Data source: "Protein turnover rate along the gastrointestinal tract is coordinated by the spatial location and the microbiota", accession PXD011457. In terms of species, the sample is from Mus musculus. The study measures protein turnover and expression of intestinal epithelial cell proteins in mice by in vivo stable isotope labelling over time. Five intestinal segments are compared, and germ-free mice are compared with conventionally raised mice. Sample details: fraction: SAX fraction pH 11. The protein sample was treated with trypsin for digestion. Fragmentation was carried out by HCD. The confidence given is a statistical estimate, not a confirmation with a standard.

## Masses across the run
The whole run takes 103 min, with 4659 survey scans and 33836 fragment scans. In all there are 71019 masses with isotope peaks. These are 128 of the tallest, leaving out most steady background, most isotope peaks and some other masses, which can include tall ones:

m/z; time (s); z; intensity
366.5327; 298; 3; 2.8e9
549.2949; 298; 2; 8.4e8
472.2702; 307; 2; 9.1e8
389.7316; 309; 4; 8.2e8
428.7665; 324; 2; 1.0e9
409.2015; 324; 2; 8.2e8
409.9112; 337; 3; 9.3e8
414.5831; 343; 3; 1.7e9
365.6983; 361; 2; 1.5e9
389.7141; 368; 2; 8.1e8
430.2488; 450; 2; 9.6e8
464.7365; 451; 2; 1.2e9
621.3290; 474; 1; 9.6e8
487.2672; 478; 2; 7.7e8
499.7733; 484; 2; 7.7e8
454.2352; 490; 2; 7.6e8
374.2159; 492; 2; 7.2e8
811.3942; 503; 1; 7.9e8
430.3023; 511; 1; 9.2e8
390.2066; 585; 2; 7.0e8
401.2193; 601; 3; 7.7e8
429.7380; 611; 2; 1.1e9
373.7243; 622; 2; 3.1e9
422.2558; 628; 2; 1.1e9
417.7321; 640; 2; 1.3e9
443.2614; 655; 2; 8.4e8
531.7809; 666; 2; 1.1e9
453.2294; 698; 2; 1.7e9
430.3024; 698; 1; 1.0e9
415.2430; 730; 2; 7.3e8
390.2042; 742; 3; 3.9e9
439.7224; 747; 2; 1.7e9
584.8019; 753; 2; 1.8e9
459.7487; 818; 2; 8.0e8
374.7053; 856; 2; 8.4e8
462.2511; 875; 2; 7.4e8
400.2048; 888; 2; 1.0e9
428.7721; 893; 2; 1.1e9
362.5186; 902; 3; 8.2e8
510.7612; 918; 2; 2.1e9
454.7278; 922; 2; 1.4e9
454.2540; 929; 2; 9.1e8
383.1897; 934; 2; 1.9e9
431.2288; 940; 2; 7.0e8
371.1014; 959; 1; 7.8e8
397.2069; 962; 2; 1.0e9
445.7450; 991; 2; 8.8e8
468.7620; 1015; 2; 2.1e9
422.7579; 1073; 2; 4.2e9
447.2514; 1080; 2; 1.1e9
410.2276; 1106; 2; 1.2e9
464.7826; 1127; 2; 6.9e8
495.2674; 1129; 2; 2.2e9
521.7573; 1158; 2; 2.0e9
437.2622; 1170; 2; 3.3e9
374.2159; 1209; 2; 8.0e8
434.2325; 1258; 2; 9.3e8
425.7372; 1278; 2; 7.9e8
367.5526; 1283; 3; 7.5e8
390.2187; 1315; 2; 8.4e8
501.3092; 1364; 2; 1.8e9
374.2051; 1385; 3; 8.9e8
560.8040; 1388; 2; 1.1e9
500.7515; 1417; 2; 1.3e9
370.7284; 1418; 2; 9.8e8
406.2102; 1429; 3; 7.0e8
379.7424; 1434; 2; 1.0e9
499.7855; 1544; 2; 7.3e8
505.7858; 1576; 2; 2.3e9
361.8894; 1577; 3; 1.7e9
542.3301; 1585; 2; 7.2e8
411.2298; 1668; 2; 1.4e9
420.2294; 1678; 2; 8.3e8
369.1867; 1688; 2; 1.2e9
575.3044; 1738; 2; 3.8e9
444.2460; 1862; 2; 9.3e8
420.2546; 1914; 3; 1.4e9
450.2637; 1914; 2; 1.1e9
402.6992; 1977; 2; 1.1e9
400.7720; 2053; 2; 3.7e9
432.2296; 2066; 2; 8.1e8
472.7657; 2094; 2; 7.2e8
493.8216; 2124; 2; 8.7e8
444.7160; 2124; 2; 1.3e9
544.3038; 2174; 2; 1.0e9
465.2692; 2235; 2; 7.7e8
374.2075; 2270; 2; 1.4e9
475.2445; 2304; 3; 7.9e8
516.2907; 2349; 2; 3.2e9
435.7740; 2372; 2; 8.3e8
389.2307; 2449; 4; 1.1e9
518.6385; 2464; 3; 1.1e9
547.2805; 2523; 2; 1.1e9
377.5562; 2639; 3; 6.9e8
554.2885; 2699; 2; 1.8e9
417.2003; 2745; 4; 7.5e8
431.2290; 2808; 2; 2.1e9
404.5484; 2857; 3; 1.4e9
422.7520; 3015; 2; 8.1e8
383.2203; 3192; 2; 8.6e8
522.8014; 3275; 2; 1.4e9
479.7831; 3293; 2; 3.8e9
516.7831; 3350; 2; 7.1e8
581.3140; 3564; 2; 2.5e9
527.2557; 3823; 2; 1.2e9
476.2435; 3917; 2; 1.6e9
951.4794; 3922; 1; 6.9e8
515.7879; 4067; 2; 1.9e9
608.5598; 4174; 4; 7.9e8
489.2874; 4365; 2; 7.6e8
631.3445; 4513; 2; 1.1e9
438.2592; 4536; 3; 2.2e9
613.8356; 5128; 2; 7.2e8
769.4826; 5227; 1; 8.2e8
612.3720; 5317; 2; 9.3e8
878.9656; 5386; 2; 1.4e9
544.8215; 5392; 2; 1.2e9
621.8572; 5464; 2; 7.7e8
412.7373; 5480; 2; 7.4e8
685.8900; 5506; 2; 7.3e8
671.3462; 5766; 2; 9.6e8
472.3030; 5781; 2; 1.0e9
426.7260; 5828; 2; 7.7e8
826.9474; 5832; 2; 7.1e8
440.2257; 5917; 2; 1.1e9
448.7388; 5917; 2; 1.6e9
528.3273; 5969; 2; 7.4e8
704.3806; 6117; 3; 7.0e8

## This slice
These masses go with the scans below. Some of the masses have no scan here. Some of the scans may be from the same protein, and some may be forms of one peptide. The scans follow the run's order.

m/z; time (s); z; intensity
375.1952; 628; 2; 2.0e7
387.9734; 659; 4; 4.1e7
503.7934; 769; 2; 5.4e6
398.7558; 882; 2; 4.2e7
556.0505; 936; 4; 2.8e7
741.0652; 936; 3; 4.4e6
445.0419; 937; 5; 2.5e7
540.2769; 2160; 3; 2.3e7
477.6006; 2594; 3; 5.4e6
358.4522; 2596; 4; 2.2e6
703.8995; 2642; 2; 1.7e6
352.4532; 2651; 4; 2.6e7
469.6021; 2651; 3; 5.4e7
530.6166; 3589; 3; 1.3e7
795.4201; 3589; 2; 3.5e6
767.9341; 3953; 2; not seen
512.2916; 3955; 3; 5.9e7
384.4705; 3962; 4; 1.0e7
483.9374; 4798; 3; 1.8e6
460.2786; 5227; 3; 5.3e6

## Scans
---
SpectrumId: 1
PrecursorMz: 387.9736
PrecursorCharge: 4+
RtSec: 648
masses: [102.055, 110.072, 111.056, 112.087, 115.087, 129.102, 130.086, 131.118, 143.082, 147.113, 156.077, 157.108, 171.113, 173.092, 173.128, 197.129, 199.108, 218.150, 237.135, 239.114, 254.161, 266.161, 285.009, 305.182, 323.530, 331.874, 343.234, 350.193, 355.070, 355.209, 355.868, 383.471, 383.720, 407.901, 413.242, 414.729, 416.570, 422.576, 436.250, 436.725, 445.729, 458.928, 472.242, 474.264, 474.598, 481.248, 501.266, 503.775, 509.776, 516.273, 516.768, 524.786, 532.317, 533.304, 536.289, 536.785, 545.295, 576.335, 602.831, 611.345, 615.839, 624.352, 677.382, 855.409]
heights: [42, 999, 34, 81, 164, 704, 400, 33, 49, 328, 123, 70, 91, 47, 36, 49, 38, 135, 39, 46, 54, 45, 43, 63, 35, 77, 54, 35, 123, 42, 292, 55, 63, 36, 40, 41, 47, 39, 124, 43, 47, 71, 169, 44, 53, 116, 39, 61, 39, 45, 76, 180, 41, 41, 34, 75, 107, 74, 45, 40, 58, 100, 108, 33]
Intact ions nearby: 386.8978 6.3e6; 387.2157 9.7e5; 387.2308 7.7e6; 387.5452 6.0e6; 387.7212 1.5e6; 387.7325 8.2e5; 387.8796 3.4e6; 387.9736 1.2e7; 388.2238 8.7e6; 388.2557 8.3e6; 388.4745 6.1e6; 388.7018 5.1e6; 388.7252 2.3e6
Peaks accounted for: 147.113 = y1; 254.161 = b2; 355.209 = b3; 533.304 = b9++; 355.868 = b9+++; 422.576 = b11+++; 129.102 = y1-H2O; 130.086 = y1-NH3; 266.161 = y2-H2O; 237.135 = b2-NH3; 524.786 = b9-NH3++; 624.352 = b11-H2O++; 383.471 = parent-H2O++++; 383.720 = parent-NH3++++; 171.113 = internal PT-CO; 199.108 = internal PT; 239.114 = internal TH; 110.072 = imm. H; 112.087 = imm. R-NH3
Rank 1: RPTVRPRSDVTHK
Confidence: highly likely

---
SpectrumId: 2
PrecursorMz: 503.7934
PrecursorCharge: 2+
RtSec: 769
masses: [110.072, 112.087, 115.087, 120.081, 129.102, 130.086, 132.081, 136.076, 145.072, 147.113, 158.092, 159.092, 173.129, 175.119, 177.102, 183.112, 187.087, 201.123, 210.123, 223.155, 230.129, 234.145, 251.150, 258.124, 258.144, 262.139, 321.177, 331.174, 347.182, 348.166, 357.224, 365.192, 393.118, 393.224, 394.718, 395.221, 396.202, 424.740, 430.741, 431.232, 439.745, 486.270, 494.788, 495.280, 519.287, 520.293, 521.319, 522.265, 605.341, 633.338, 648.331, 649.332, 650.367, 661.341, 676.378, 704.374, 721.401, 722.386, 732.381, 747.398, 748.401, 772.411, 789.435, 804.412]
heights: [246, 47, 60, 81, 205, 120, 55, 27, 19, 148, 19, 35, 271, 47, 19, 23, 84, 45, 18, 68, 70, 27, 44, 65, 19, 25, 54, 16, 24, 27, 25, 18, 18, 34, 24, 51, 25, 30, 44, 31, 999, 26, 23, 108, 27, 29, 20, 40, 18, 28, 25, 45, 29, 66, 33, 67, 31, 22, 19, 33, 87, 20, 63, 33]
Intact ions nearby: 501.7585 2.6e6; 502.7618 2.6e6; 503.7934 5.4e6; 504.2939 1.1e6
Peaks accounted for: 147.113 = y1; 521.319 = y4; 650.367 = y5; 201.123 = b2; 357.224 = b3; 486.270 = b4; 633.338 = b5; 704.374 = b6; 430.741 = b7++; 129.102 = y1-H2O; 130.086 = y1-NH3; 789.435 = y6-NH3; 395.221 = y6-NH3++; 183.112 = b2-H2O; 173.129 = a2; 605.341 = a5; 676.378 = a6; 494.788 = parent-H2O++; 495.280 = parent-NH3++; 112.087 = imm. R-NH3; 120.081 = imm. F
Rank 1: SIREFARK
Confidence: almost certain

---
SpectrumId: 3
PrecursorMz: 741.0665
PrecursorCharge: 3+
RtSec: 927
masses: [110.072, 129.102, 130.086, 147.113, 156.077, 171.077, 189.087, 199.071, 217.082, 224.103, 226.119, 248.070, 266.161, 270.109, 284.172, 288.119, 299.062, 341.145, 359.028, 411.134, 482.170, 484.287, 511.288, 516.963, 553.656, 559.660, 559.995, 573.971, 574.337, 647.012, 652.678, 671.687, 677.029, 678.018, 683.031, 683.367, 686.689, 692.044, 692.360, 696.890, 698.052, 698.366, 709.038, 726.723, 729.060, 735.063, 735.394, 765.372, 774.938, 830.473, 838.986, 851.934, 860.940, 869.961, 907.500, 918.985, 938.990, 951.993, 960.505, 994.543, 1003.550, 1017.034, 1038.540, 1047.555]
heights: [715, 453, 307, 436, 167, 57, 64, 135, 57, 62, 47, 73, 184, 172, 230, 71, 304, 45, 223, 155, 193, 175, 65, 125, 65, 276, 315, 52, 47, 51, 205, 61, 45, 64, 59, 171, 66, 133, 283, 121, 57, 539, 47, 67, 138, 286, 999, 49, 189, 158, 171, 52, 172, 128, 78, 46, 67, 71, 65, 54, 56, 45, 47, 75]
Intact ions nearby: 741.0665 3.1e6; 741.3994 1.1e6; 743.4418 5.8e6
Peaks accounted for: 147.113 = y1; 284.172 = y2; 484.287 = y4; 696.890 = y12++; 774.938 = y13++; 838.986 = y14++; 698.052 = y19+++; 217.082 = b2; 288.119 = b3; 918.985 = b17++; 129.102 = y1-H2O; 130.086 = y1-NH3; 266.161 = y2-H2O; 830.473 = y14-NH3++; 994.543 = y18-NH3++; 199.071 = b2-H2O; 270.109 = b3-H2O; 341.145 = b4-H2O; 860.940 = b16-NH3++; 960.505 = b18-H2O++; 189.087 = a2; 735.063 = parent-H2O+++; 735.394 = parent-NH3+++; 110.072 = imm. H
Rank 1: ESAAADKRPTVRPRSDVTHK
Confidence: highly likely

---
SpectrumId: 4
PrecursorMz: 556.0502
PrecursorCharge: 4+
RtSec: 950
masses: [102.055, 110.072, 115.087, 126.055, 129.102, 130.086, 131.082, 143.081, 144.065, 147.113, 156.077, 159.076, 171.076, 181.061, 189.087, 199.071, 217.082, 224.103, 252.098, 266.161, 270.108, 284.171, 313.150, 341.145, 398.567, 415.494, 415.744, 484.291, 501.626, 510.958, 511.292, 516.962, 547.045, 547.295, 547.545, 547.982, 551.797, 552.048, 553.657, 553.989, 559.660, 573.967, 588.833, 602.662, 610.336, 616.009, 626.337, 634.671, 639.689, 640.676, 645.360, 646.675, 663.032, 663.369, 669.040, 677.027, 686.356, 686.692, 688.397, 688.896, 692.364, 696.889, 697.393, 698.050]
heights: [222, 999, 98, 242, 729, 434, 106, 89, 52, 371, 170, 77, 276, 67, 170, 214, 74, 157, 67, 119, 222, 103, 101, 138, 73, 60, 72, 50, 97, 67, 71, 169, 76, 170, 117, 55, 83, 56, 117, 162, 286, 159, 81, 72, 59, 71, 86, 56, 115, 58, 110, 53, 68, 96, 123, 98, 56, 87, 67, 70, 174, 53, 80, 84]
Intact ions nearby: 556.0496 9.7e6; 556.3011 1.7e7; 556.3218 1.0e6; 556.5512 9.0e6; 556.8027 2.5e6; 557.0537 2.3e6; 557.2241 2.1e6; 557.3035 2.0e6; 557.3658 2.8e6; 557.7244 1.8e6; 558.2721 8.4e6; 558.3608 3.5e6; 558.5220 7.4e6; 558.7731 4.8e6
The same neutral mass as scan 3, at another charge and at about the same time. The peaks in common include that scan's b2, y1, y2, y4, y12++ and y19+++.
Peaks accounted for: 147.113 = y1; 284.171 = y2; 484.291 = y4; 696.889 = y12++; 516.962 = y13+++; 559.660 = y14+++; 645.360 = y17+++; 669.040 = y18+++; 698.050 = y19+++; 217.082 = b2; 646.675 = b18+++; 692.364 = b19+++; 129.102 = y1-H2O; 130.086 = y1-NH3; 266.161 = y2-H2O; 588.833 = y10-H2O++; 199.071 = b2-H2O; 270.108 = b3-H2O; 341.145 = b4-H2O; 102.055 = a1; 189.087 = a2; 551.797 = parent-NH3++++; 115.087 = internal AA-CO; 131.082 = internal SA-CO; 143.081 = internal AA; 159.076 = internal SA; 110.072 = imm. H; 552.048 = parent-NH3++++ M+1; 697.393 = y12++ M+1
Rank 1: ESAAADKRPTVRPRSDVTHK
Confidence: almost certain

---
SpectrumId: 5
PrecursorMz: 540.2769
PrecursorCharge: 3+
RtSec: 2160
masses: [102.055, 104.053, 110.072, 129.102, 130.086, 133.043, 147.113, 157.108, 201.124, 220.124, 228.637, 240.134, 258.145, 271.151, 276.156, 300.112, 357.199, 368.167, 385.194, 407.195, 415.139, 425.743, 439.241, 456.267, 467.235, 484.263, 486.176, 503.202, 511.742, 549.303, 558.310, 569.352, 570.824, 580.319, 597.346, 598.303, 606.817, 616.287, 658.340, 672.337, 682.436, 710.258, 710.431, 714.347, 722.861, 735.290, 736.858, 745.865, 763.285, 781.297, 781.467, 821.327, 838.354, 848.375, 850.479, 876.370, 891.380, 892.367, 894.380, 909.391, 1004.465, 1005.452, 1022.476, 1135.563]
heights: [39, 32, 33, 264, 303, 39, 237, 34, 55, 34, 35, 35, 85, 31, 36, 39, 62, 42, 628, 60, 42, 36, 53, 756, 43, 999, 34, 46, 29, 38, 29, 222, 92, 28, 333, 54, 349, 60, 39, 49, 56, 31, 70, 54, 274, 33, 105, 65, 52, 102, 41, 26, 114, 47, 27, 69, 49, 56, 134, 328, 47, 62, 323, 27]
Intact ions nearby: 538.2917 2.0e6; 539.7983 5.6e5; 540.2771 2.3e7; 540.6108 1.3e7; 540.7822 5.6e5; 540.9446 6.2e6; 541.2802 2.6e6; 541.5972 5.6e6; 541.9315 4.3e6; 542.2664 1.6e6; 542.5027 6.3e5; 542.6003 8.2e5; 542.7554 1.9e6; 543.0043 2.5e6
Peaks accounted for: 147.113 = y1; 276.156 = y2; 407.195 = y3; 838.354 = y6; 909.391 = y7; 1022.476 = y8; 511.742 = y8++; 1135.563 = y9; 271.151 = b3; 385.194 = b4; 484.263 = b5; 597.346 = b6; 710.431 = b7; 781.467 = b8; 549.303 = b10++; 606.817 = b11++; 672.337 = b12++; 736.858 = b13++; 129.102 = y1-H2O; 130.086 = y1-NH3; 258.145 = y2-H2O; 821.327 = y6-NH3; 891.380 = y7-H2O; 892.367 = y7-NH3; 1004.465 = y8-H2O; 1005.452 = y8-NH3; 722.861 = y13-H2O++; 368.167 = b4-NH3; 467.235 = b5-NH3; 580.319 = b6-NH3; 598.303 = b11-NH3++; 357.199 = a4; 456.267 = a5; 569.352 = a6; 682.436 = a7; 503.202 = internal AC[Carbamidomethyl]RD; 102.055 = imm. E; 104.053 = imm. M; 133.043 = imm. C(cam)
Rank 1: RGGNVILAC[Carbamidomethyl]RDMEK
Confidence: almost certain

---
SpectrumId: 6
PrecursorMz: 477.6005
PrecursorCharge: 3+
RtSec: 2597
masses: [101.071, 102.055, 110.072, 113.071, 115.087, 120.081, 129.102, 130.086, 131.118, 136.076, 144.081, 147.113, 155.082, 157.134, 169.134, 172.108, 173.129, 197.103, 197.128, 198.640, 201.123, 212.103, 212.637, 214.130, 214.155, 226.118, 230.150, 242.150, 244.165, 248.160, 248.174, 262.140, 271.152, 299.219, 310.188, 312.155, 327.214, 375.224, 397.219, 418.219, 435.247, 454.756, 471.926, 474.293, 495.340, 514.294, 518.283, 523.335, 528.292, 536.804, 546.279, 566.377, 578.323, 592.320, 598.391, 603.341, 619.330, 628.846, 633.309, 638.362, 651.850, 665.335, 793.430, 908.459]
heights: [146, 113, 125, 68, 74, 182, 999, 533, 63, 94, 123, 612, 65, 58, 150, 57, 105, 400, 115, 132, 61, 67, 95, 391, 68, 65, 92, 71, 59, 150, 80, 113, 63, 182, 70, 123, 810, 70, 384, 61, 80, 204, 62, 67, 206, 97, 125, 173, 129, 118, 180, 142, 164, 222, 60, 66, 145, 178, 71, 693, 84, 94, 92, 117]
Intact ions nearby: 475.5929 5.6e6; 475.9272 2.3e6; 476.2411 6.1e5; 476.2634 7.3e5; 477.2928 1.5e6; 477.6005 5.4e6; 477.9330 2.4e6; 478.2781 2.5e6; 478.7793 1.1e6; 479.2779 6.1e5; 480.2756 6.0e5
Peaks accounted for: 147.113 = y1; 248.160 = y2; 793.430 = y6; 397.219 = y6++; 908.459 = y7; 214.130 = b2; 327.214 = b3; 212.637 = b4++; 523.335 = b5; 638.362 = b6; 454.756 = b8++; 528.292 = b9++; 592.320 = b10++; 129.102 = y1-H2O; 130.086 = y1-NH3; 230.150 = y2-H2O; 197.103 = b2-NH3; 310.188 = b3-NH3; 299.219 = a3; 495.340 = a5; 471.926 = parent-NH3+++; 169.134 = internal PV-CO; 197.128 = internal PV; 271.152 = internal NR; 312.155 = internal PVN[Deamidated]; 418.219 = internal NRF; 546.279 = internal NRFQ; 101.071 = imm. Q; 120.081 = imm. F
Rank 1: GRIPVN[Deamidated]NRFQTK
Confidence: almost certain

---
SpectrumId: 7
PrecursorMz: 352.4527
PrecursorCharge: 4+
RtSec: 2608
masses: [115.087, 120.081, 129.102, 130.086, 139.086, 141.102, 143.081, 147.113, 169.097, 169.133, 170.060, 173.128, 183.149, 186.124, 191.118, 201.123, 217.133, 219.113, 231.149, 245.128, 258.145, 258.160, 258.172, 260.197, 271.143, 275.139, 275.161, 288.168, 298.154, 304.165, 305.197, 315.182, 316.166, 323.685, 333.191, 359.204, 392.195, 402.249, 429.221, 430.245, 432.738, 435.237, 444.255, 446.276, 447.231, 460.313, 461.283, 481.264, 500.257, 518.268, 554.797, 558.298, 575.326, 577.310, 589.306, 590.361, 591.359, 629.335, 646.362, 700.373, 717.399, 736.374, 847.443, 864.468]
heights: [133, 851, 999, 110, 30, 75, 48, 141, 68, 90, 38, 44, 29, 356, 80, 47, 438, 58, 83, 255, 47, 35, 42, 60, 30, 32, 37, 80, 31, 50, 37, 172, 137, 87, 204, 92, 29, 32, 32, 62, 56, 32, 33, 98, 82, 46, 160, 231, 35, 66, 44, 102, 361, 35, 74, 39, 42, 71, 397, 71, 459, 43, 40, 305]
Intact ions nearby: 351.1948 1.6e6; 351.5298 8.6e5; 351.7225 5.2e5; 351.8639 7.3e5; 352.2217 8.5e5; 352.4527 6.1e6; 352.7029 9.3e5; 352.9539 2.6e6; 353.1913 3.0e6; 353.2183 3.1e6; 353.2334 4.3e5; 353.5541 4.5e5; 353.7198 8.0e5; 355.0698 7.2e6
Peaks accounted for: 147.113 = y1; 461.283 = y4; 575.326 = y5; 288.168 = y5++; 646.362 = y6; 323.685 = y6++; 717.399 = y7; 359.204 = y7++; 864.468 = y8; 432.738 = y8++; 481.264 = y9++; 554.797 = y10++; 446.276 = b4; 129.102 = y1-H2O; 130.086 = y1-NH3; 201.123 = y2-NH3; 444.255 = y4-NH3; 558.298 = y5-NH3; 629.335 = y6-NH3; 700.373 = y7-NH3; 847.443 = y8-NH3; 141.102 = b3-H2O++; 115.087 = internal AA-CO; 143.081 = internal AA; 186.124 = internal GK; 191.118 = internal FA-CO; 217.133 = internal FP-CO; 219.113 = internal FA; 245.128 = internal FP; 316.166 = internal PFA; 333.191 = internal GKF; 392.195 = internal FPF; 429.221 = internal ANSR; 430.245 = internal GKFP; 120.081 = imm. F
Rank 1: IGKFPFAANSRAK
Confidence: almost certain

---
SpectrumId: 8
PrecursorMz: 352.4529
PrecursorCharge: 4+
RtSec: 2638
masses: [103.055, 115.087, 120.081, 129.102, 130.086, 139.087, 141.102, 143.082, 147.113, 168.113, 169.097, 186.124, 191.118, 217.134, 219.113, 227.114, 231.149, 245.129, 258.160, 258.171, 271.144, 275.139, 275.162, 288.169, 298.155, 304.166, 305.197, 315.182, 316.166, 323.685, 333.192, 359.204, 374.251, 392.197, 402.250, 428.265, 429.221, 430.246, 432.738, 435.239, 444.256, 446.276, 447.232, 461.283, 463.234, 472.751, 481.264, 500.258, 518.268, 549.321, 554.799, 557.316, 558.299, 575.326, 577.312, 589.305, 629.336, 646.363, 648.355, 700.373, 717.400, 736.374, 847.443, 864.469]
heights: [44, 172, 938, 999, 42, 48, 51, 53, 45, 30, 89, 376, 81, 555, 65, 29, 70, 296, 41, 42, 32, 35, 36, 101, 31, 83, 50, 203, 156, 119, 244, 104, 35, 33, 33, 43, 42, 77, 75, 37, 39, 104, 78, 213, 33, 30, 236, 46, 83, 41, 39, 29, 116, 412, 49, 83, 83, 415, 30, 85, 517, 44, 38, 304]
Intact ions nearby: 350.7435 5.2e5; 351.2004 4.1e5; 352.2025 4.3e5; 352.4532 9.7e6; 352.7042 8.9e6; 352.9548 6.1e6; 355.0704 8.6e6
The same precursor as scan 7. Recurring here: that scan's y6, y6++, y7, y7++, y8, y8++, y9++ and y10++.
Peaks accounted for: 147.113 = y1; 374.251 = y3; 461.283 = y4; 575.326 = y5; 288.169 = y5++; 646.363 = y6; 323.685 = y6++; 717.400 = y7; 359.204 = y7++; 864.469 = y8; 432.738 = y8++; 481.264 = y9++; 554.799 = y10++; 446.276 = b4; 129.102 = y1-H2O; 130.086 = y1-NH3; 444.256 = y4-NH3; 557.316 = y5-H2O; 558.299 = y5-NH3; 629.336 = y6-NH3; 700.373 = y7-NH3; 847.443 = y8-NH3; 472.751 = y9-NH3++; 141.102 = b3-H2O++; 428.265 = b4-H2O; 115.087 = internal AA-CO; 143.082 = internal AA; 186.124 = internal GK; 191.118 = internal FA-CO; 217.134 = internal FP-CO; 219.113 = internal FA; 245.129 = internal FP; 316.166 = internal PFA; 333.192 = internal GKF; 392.197 = internal FPF; 429.221 = internal ANSR; 430.246 = internal GKFP; 463.234 = internal FPFA; 120.081 = imm. F
Rank 1: IGKFPFAANSRAK
Confidence: almost certain

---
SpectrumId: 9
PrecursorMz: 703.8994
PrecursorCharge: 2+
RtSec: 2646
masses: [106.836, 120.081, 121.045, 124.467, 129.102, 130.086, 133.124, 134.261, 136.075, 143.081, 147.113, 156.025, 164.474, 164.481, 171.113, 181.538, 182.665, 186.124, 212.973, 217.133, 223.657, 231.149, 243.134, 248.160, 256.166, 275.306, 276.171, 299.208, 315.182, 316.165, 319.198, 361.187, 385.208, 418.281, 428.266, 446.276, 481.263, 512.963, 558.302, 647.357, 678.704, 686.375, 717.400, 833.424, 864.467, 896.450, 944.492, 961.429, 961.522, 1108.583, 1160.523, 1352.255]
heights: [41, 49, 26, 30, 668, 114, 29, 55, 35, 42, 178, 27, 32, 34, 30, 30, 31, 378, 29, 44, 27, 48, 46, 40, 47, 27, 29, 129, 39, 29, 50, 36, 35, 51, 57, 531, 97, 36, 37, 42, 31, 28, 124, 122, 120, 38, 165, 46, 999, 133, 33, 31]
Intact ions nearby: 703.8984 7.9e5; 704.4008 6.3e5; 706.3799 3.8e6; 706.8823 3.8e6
The same neutral mass as scan 8, in a different charge state and at about the same time. Shared peaks include that scan's b4, y1, y7, y8 and y9++.
Peaks accounted for: 147.113 = y1; 717.400 = y7; 864.467 = y8; 961.522 = y9; 481.263 = y9++; 1108.583 = y10; 647.357 = y12++; 171.113 = b2; 299.208 = b3; 446.276 = b4; 129.102 = y1-H2O; 130.086 = y1-NH3; 558.302 = y5-NH3; 944.492 = y9-NH3; 428.266 = b4-H2O; 418.281 = a4; 143.081 = internal AA; 186.124 = internal GK; 276.171 = internal KF; 316.165 = internal PFA; 120.081 = imm. F
Rank 1: IGKFPFAANSRAK
Confidence: almost certain

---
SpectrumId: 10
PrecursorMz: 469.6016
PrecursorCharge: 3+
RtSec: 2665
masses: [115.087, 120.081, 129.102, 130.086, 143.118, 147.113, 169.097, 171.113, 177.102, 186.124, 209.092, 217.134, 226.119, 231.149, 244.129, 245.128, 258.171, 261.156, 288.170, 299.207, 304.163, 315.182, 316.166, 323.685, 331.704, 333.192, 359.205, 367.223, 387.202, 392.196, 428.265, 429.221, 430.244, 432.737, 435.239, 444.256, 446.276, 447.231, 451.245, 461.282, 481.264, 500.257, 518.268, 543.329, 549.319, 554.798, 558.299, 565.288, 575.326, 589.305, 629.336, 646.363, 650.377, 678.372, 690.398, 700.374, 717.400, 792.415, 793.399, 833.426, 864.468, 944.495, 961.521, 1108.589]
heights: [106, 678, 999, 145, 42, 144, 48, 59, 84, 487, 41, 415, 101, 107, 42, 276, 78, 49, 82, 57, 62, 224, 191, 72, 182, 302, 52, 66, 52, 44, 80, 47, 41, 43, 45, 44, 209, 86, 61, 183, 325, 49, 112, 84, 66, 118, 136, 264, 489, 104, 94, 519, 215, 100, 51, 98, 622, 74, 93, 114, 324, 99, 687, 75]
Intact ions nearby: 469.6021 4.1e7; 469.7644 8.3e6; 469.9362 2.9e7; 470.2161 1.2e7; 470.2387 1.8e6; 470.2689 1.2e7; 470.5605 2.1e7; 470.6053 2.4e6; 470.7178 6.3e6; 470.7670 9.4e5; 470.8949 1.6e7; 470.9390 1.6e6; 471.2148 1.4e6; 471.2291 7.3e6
Same neutral mass as scan 8, in a different charge state and at about the same time. Shared peaks include that scan's y6, y6++, y7, y7++, y8, y8++, y9++ and y10++.
Peaks accounted for: 147.113 = y1; 461.282 = y4; 575.326 = y5; 288.170 = y5++; 646.363 = y6; 323.685 = y6++; 717.400 = y7; 359.205 = y7++; 864.468 = y8; 432.737 = y8++; 961.521 = y9; 481.264 = y9++; 1108.589 = y10; 554.798 = y10++; 171.113 = b2; 299.207 = b3; 446.276 = b4; 543.329 = b5; 690.398 = b6; 129.102 = y1-H2O; 130.086 = y1-NH3; 444.256 = y4-NH3; 558.299 = y5-NH3; 629.336 = y6-NH3; 700.374 = y7-NH3; 944.495 = y9-NH3; 428.265 = b4-H2O; 143.118 = a2; 186.124 = internal GK; 217.134 = internal FP-CO; 245.128 = internal FP; 316.166 = internal PFA; 333.192 = internal GKF; 387.202 = internal PFAA; 392.196 = internal FPF; 429.221 = internal ANSR; 430.244 = internal GKFP; 120.081 = imm. F
Rank 1: IGKFPFAANSRAK
Confidence: almost certain

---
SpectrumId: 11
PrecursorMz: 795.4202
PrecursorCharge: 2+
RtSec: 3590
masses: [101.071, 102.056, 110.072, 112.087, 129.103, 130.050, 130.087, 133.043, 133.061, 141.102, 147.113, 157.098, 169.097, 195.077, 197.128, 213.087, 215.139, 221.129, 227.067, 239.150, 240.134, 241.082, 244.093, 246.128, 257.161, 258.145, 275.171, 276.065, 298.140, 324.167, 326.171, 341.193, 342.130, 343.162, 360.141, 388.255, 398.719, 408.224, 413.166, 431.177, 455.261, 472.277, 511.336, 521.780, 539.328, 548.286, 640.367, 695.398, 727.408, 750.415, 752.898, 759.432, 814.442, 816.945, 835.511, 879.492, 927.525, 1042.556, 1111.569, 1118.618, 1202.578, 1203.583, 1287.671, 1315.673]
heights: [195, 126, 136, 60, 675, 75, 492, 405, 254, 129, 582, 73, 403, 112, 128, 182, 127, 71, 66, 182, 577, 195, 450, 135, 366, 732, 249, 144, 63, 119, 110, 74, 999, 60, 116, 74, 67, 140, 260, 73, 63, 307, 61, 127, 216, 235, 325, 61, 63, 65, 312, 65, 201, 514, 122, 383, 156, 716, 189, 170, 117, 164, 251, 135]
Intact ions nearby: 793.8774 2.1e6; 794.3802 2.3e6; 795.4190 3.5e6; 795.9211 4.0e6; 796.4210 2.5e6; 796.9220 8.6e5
Peaks accounted for: 147.113 = y1; 275.171 = y2; 388.255 = y3; 548.286 = y4; 341.193 = b3; 539.328 = b5; 727.408 = b7; 814.442 = b8; 927.525 = b9; 1042.556 = b10; 521.780 = b10++; 1202.578 = b11; 1315.673 = b12; 129.103 = y1-H2O; 130.087 = y1-NH3; 257.161 = y2-H2O; 258.145 = y2-NH3; 324.167 = b3-NH3; 398.719 = b8-H2O++; 455.261 = b9-H2O++; 157.098 = a2; 511.336 = a5; 1287.671 = a12; 101.071 = imm. Q; 112.087 = imm. R-NH3; 133.043 = imm. C(cam); 1203.583 = b11 M+1
Rank 1: SPRVVSTSLDC[Carbamidomethyl]LQK
Confidence: almost certain

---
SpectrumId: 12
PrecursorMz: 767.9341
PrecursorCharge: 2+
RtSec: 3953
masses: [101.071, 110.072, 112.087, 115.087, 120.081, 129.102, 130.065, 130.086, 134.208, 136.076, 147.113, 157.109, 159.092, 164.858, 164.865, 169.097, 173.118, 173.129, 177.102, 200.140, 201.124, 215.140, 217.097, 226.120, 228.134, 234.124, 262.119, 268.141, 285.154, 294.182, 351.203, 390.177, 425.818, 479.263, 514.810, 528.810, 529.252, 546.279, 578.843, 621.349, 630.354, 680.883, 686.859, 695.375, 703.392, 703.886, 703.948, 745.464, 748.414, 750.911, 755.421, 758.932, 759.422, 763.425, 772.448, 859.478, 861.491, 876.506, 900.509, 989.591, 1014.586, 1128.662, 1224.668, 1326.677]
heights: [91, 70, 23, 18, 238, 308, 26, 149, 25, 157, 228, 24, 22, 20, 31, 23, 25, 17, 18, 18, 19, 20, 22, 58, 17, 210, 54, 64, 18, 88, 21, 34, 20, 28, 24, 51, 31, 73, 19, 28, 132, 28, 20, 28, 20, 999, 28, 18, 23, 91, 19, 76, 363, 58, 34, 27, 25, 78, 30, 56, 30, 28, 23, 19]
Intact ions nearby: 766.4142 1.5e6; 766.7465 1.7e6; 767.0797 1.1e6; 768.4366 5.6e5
Peaks accounted for: 147.113 = y1; 294.182 = y2; 351.203 = y3; 479.263 = y4; 763.425 = y6; 876.506 = y7; 989.591 = y8; 262.119 = b2; 390.177 = b3; 546.279 = b4; 772.448 = b6; 900.509 = b7; 528.810 = b8++; 621.349 = b10++; 129.102 = y1-H2O; 130.086 = y1-NH3; 859.478 = y7-NH3; 1128.662 = y9-NH3; 529.252 = b4-NH3; 755.421 = b6-NH3; 1224.668 = b10-NH3; 234.124 = a2; 758.932 = parent-H2O++; 759.422 = parent-NH3++; 101.071 = imm. Q; 112.087 = imm. R-NH3; 120.081 = imm. F
Rank 1: NFQRILQRQGFK
Confidence: almost certain

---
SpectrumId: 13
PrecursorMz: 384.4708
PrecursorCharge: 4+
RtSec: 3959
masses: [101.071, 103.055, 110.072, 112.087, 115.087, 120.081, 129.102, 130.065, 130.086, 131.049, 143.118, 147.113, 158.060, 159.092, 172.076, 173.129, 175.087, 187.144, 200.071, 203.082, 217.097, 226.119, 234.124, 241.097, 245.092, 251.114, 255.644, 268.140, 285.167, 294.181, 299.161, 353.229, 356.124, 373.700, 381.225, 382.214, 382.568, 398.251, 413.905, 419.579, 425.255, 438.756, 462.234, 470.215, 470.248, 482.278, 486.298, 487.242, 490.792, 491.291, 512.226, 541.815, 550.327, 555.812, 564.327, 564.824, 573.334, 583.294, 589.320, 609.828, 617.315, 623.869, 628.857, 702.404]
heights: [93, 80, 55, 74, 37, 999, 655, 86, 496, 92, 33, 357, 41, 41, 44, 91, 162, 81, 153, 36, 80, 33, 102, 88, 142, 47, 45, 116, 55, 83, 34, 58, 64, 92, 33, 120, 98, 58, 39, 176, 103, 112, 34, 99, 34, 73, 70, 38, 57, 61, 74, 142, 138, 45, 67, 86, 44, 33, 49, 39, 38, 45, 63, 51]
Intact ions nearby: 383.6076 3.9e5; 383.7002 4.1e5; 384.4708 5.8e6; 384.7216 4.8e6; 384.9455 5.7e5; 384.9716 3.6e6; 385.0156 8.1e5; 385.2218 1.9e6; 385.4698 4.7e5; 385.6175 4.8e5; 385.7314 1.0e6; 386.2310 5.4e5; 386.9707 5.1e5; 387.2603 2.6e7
Peaks accounted for: 147.113 = y1; 294.181 = y2; 382.214 = y6++; 438.756 = y7++; 382.568 = y9+++; 425.255 = y10+++; 129.102 = y1-H2O; 130.086 = y1-NH3; 462.234 = y4-NH3; 373.700 = y6-NH3++; 702.404 = y11-NH3++; 245.092 = b2-NH3; 234.124 = a2; 285.167 = internal QR; 398.251 = internal QRI; 470.248 = internal QRQG; 101.071 = imm. Q; 112.087 = imm. R-NH3; 120.081 = imm. F
Rank 1: NFQRILQRQGFK
Confidence: almost certain

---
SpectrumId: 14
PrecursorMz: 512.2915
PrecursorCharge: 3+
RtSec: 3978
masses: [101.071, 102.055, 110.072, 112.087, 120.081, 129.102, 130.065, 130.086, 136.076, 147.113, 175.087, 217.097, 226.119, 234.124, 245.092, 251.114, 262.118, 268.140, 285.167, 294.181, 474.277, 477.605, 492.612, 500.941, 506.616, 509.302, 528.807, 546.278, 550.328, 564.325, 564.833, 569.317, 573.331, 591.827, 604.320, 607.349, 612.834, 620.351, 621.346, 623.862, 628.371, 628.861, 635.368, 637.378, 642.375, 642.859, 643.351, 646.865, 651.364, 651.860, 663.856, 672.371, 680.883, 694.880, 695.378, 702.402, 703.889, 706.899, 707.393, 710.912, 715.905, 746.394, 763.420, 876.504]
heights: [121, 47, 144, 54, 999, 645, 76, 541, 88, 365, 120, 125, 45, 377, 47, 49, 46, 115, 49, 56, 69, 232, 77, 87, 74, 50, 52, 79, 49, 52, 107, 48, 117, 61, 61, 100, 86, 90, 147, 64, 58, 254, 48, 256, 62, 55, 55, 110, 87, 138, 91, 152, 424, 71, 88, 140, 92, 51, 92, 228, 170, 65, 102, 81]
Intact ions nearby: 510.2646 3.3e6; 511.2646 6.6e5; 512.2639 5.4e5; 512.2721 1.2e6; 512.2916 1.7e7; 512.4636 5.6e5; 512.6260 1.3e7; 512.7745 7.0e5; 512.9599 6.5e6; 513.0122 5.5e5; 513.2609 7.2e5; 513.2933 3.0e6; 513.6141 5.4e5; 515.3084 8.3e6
The same neutral mass as scan 12, at another charge and at about the same time. The peaks in common include that scan's b2, b4, b8++, b10++, y1, y2, y6 and y7.
Peaks accounted for: 147.113 = y1; 294.181 = y2; 635.368 = y5; 763.420 = y6; 876.504 = y7; 637.378 = y10++; 710.912 = y11++; 474.277 = y11+++; 262.118 = b2; 546.278 = b4; 528.807 = b8++; 621.346 = b10++; 694.880 = b11++; 129.102 = y1-H2O; 130.086 = y1-NH3; 746.394 = y6-NH3; 564.833 = y9-NH3++; 628.861 = y10-NH3++; 702.402 = y11-NH3++; 245.092 = b2-NH3; 612.834 = b10-NH3++; 234.124 = a2; 506.616 = parent-NH3+++; 285.167 = internal QR; 101.071 = imm. Q; 112.087 = imm. R-NH3; 120.081 = imm. F; 695.378 = b11++ M+1
Rank 1: NFQRILQRQGFK
Confidence: almost certain

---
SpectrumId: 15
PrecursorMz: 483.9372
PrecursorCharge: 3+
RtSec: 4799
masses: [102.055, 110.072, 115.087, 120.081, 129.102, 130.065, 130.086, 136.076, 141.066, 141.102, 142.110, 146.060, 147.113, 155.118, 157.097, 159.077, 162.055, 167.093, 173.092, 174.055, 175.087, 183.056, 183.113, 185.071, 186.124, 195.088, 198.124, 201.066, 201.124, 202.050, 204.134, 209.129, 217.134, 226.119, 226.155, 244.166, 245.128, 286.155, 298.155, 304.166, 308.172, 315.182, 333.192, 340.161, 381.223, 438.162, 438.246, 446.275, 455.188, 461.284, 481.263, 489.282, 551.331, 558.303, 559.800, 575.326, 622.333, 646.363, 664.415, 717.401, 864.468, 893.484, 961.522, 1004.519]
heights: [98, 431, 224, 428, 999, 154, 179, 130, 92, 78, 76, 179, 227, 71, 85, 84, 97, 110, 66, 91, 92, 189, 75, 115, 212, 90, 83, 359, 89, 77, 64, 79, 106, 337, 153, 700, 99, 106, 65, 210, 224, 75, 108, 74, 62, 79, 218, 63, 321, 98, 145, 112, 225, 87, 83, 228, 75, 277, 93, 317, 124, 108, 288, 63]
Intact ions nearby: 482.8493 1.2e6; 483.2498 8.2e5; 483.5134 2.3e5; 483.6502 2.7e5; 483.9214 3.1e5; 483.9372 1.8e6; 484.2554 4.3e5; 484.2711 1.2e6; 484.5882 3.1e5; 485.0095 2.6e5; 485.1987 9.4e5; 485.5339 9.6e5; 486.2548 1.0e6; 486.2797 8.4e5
Compared with scan 9, the neutral mass is about 43.01 Da heavier. Shared peaks include scan 9's y1, y7, y8, y9 and y9++. Shifted by that mass: that scan's b4 to 489.282.
Peaks accounted for: 147.113 = y1; 461.284 = y4; 575.326 = y5; 646.363 = y6; 717.401 = y7; 864.468 = y8; 961.522 = y9; 481.263 = y9++; 157.097 = b1; 489.282 = b4; 438.246 = b8++; 130.086 = y1-NH3; 201.124 = y2-NH3; 558.303 = y5-NH3; 129.102 = a1; 186.124 = a2; 333.192 = internal GKF; 120.081 = imm. F
Rank 1: [Carbamyl]-IGKFPFAANSRAK
Confidence: highly likely

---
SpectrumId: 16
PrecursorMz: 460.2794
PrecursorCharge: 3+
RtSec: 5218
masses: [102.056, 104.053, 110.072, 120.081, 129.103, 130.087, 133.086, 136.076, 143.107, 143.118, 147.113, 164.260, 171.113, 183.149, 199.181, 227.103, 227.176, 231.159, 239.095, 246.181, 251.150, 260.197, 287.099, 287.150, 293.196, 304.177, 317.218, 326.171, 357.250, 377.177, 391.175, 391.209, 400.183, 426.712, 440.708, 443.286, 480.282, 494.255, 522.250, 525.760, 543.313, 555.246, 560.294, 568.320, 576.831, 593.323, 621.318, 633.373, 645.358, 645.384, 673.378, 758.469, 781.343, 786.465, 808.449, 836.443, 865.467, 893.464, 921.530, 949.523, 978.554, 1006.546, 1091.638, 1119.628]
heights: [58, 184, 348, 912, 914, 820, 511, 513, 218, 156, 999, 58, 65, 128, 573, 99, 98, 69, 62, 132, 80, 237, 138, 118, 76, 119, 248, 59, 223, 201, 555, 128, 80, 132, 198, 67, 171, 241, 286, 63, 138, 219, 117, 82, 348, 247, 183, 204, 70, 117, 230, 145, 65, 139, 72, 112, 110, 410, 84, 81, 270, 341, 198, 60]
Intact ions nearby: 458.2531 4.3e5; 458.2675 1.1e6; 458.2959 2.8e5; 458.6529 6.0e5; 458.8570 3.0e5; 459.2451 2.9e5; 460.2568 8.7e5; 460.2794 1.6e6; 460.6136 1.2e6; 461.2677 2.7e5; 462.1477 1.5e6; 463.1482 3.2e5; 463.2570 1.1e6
Peaks accounted for: 147.113 = y1; 260.197 = y2; 317.218 = y3; 480.282 = y4; 576.831 = y9++; 633.373 = y10++; 227.176 = b2; 786.465 = b6; 1119.628 = b9; 129.103 = y1-H2O; 130.087 = y1-NH3; 568.320 = y9-NH3++; 199.181 = a2; 758.469 = a6; 1091.638 = a9; 560.294 = internal FRQQ; 120.081 = imm. F; 136.076 = imm. Y
Rank 1: ILFRQQLYGIK
Confidence: almost certain

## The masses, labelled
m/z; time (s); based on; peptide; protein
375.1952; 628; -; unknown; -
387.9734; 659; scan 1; RPTVRPRSDVTHK; Ndufs3
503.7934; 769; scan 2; SIREFARK; Rdh13
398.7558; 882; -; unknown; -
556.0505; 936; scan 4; ESAAADKRPTVRPRSDVTHK; Ndufs3
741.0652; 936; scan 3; ESAAADKRPTVRPRSDVTHK; Ndufs3
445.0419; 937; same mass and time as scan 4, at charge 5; ESAAADKRPTVRPRSDVTHK; Ndufs3
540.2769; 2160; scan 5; RGGNVILAC[Carbamidomethyl]RDMEK; Rdh13
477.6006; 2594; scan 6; GRIPVN[Deamidated]NRFQTK; Dld
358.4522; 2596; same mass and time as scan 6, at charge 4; GRIPVN[Deamidated]NRFQTK; Dld
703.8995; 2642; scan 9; IGKFPFAANSRAK; Dld
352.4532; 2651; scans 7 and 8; IGKFPFAANSRAK; Dld
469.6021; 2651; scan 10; IGKFPFAANSRAK; Dld
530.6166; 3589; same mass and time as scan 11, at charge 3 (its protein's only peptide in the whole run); SPRVVSTSLDC[Carbamidomethyl]LQK; Arfgef2 (rests on one peptide)
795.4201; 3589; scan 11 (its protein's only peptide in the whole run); SPRVVSTSLDC[Carbamidomethyl]LQK; Arfgef2 (rests on one peptide)
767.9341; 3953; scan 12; NFQRILQRQGFK; Dld
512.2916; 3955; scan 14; NFQRILQRQGFK; Dld
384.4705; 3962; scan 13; NFQRILQRQGFK; Dld
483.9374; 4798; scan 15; [Carbamyl]-IGKFPFAANSRAK; Dld
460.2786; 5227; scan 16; ILFRQQLYGIK; Slc25a51

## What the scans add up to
- Scans 1, 3 and 4: 2 peptides of NADH dehydrogenase [ubiquinone] iron-sulfur protein 3, mitochondrial (Ndufs3, Q9DCT2). These scans cover residues 36-55 of its 263 residues.
- Scans 2 and 5: 2 peptides of Retinol dehydrogenase 13 (Rdh13, Q8CEE7). These scans cover residues 61-74 and 103-110 of its 334 residues.
- Scans 6, 7, 8, 9, 10, 12, 13, 14 and 15: 3 peptides of Dihydrolipoyl dehydrogenase, mitochondrial (Dld, O08749). These scans cover residues 260-271, 335-346 and 418-430 of its 509 residues.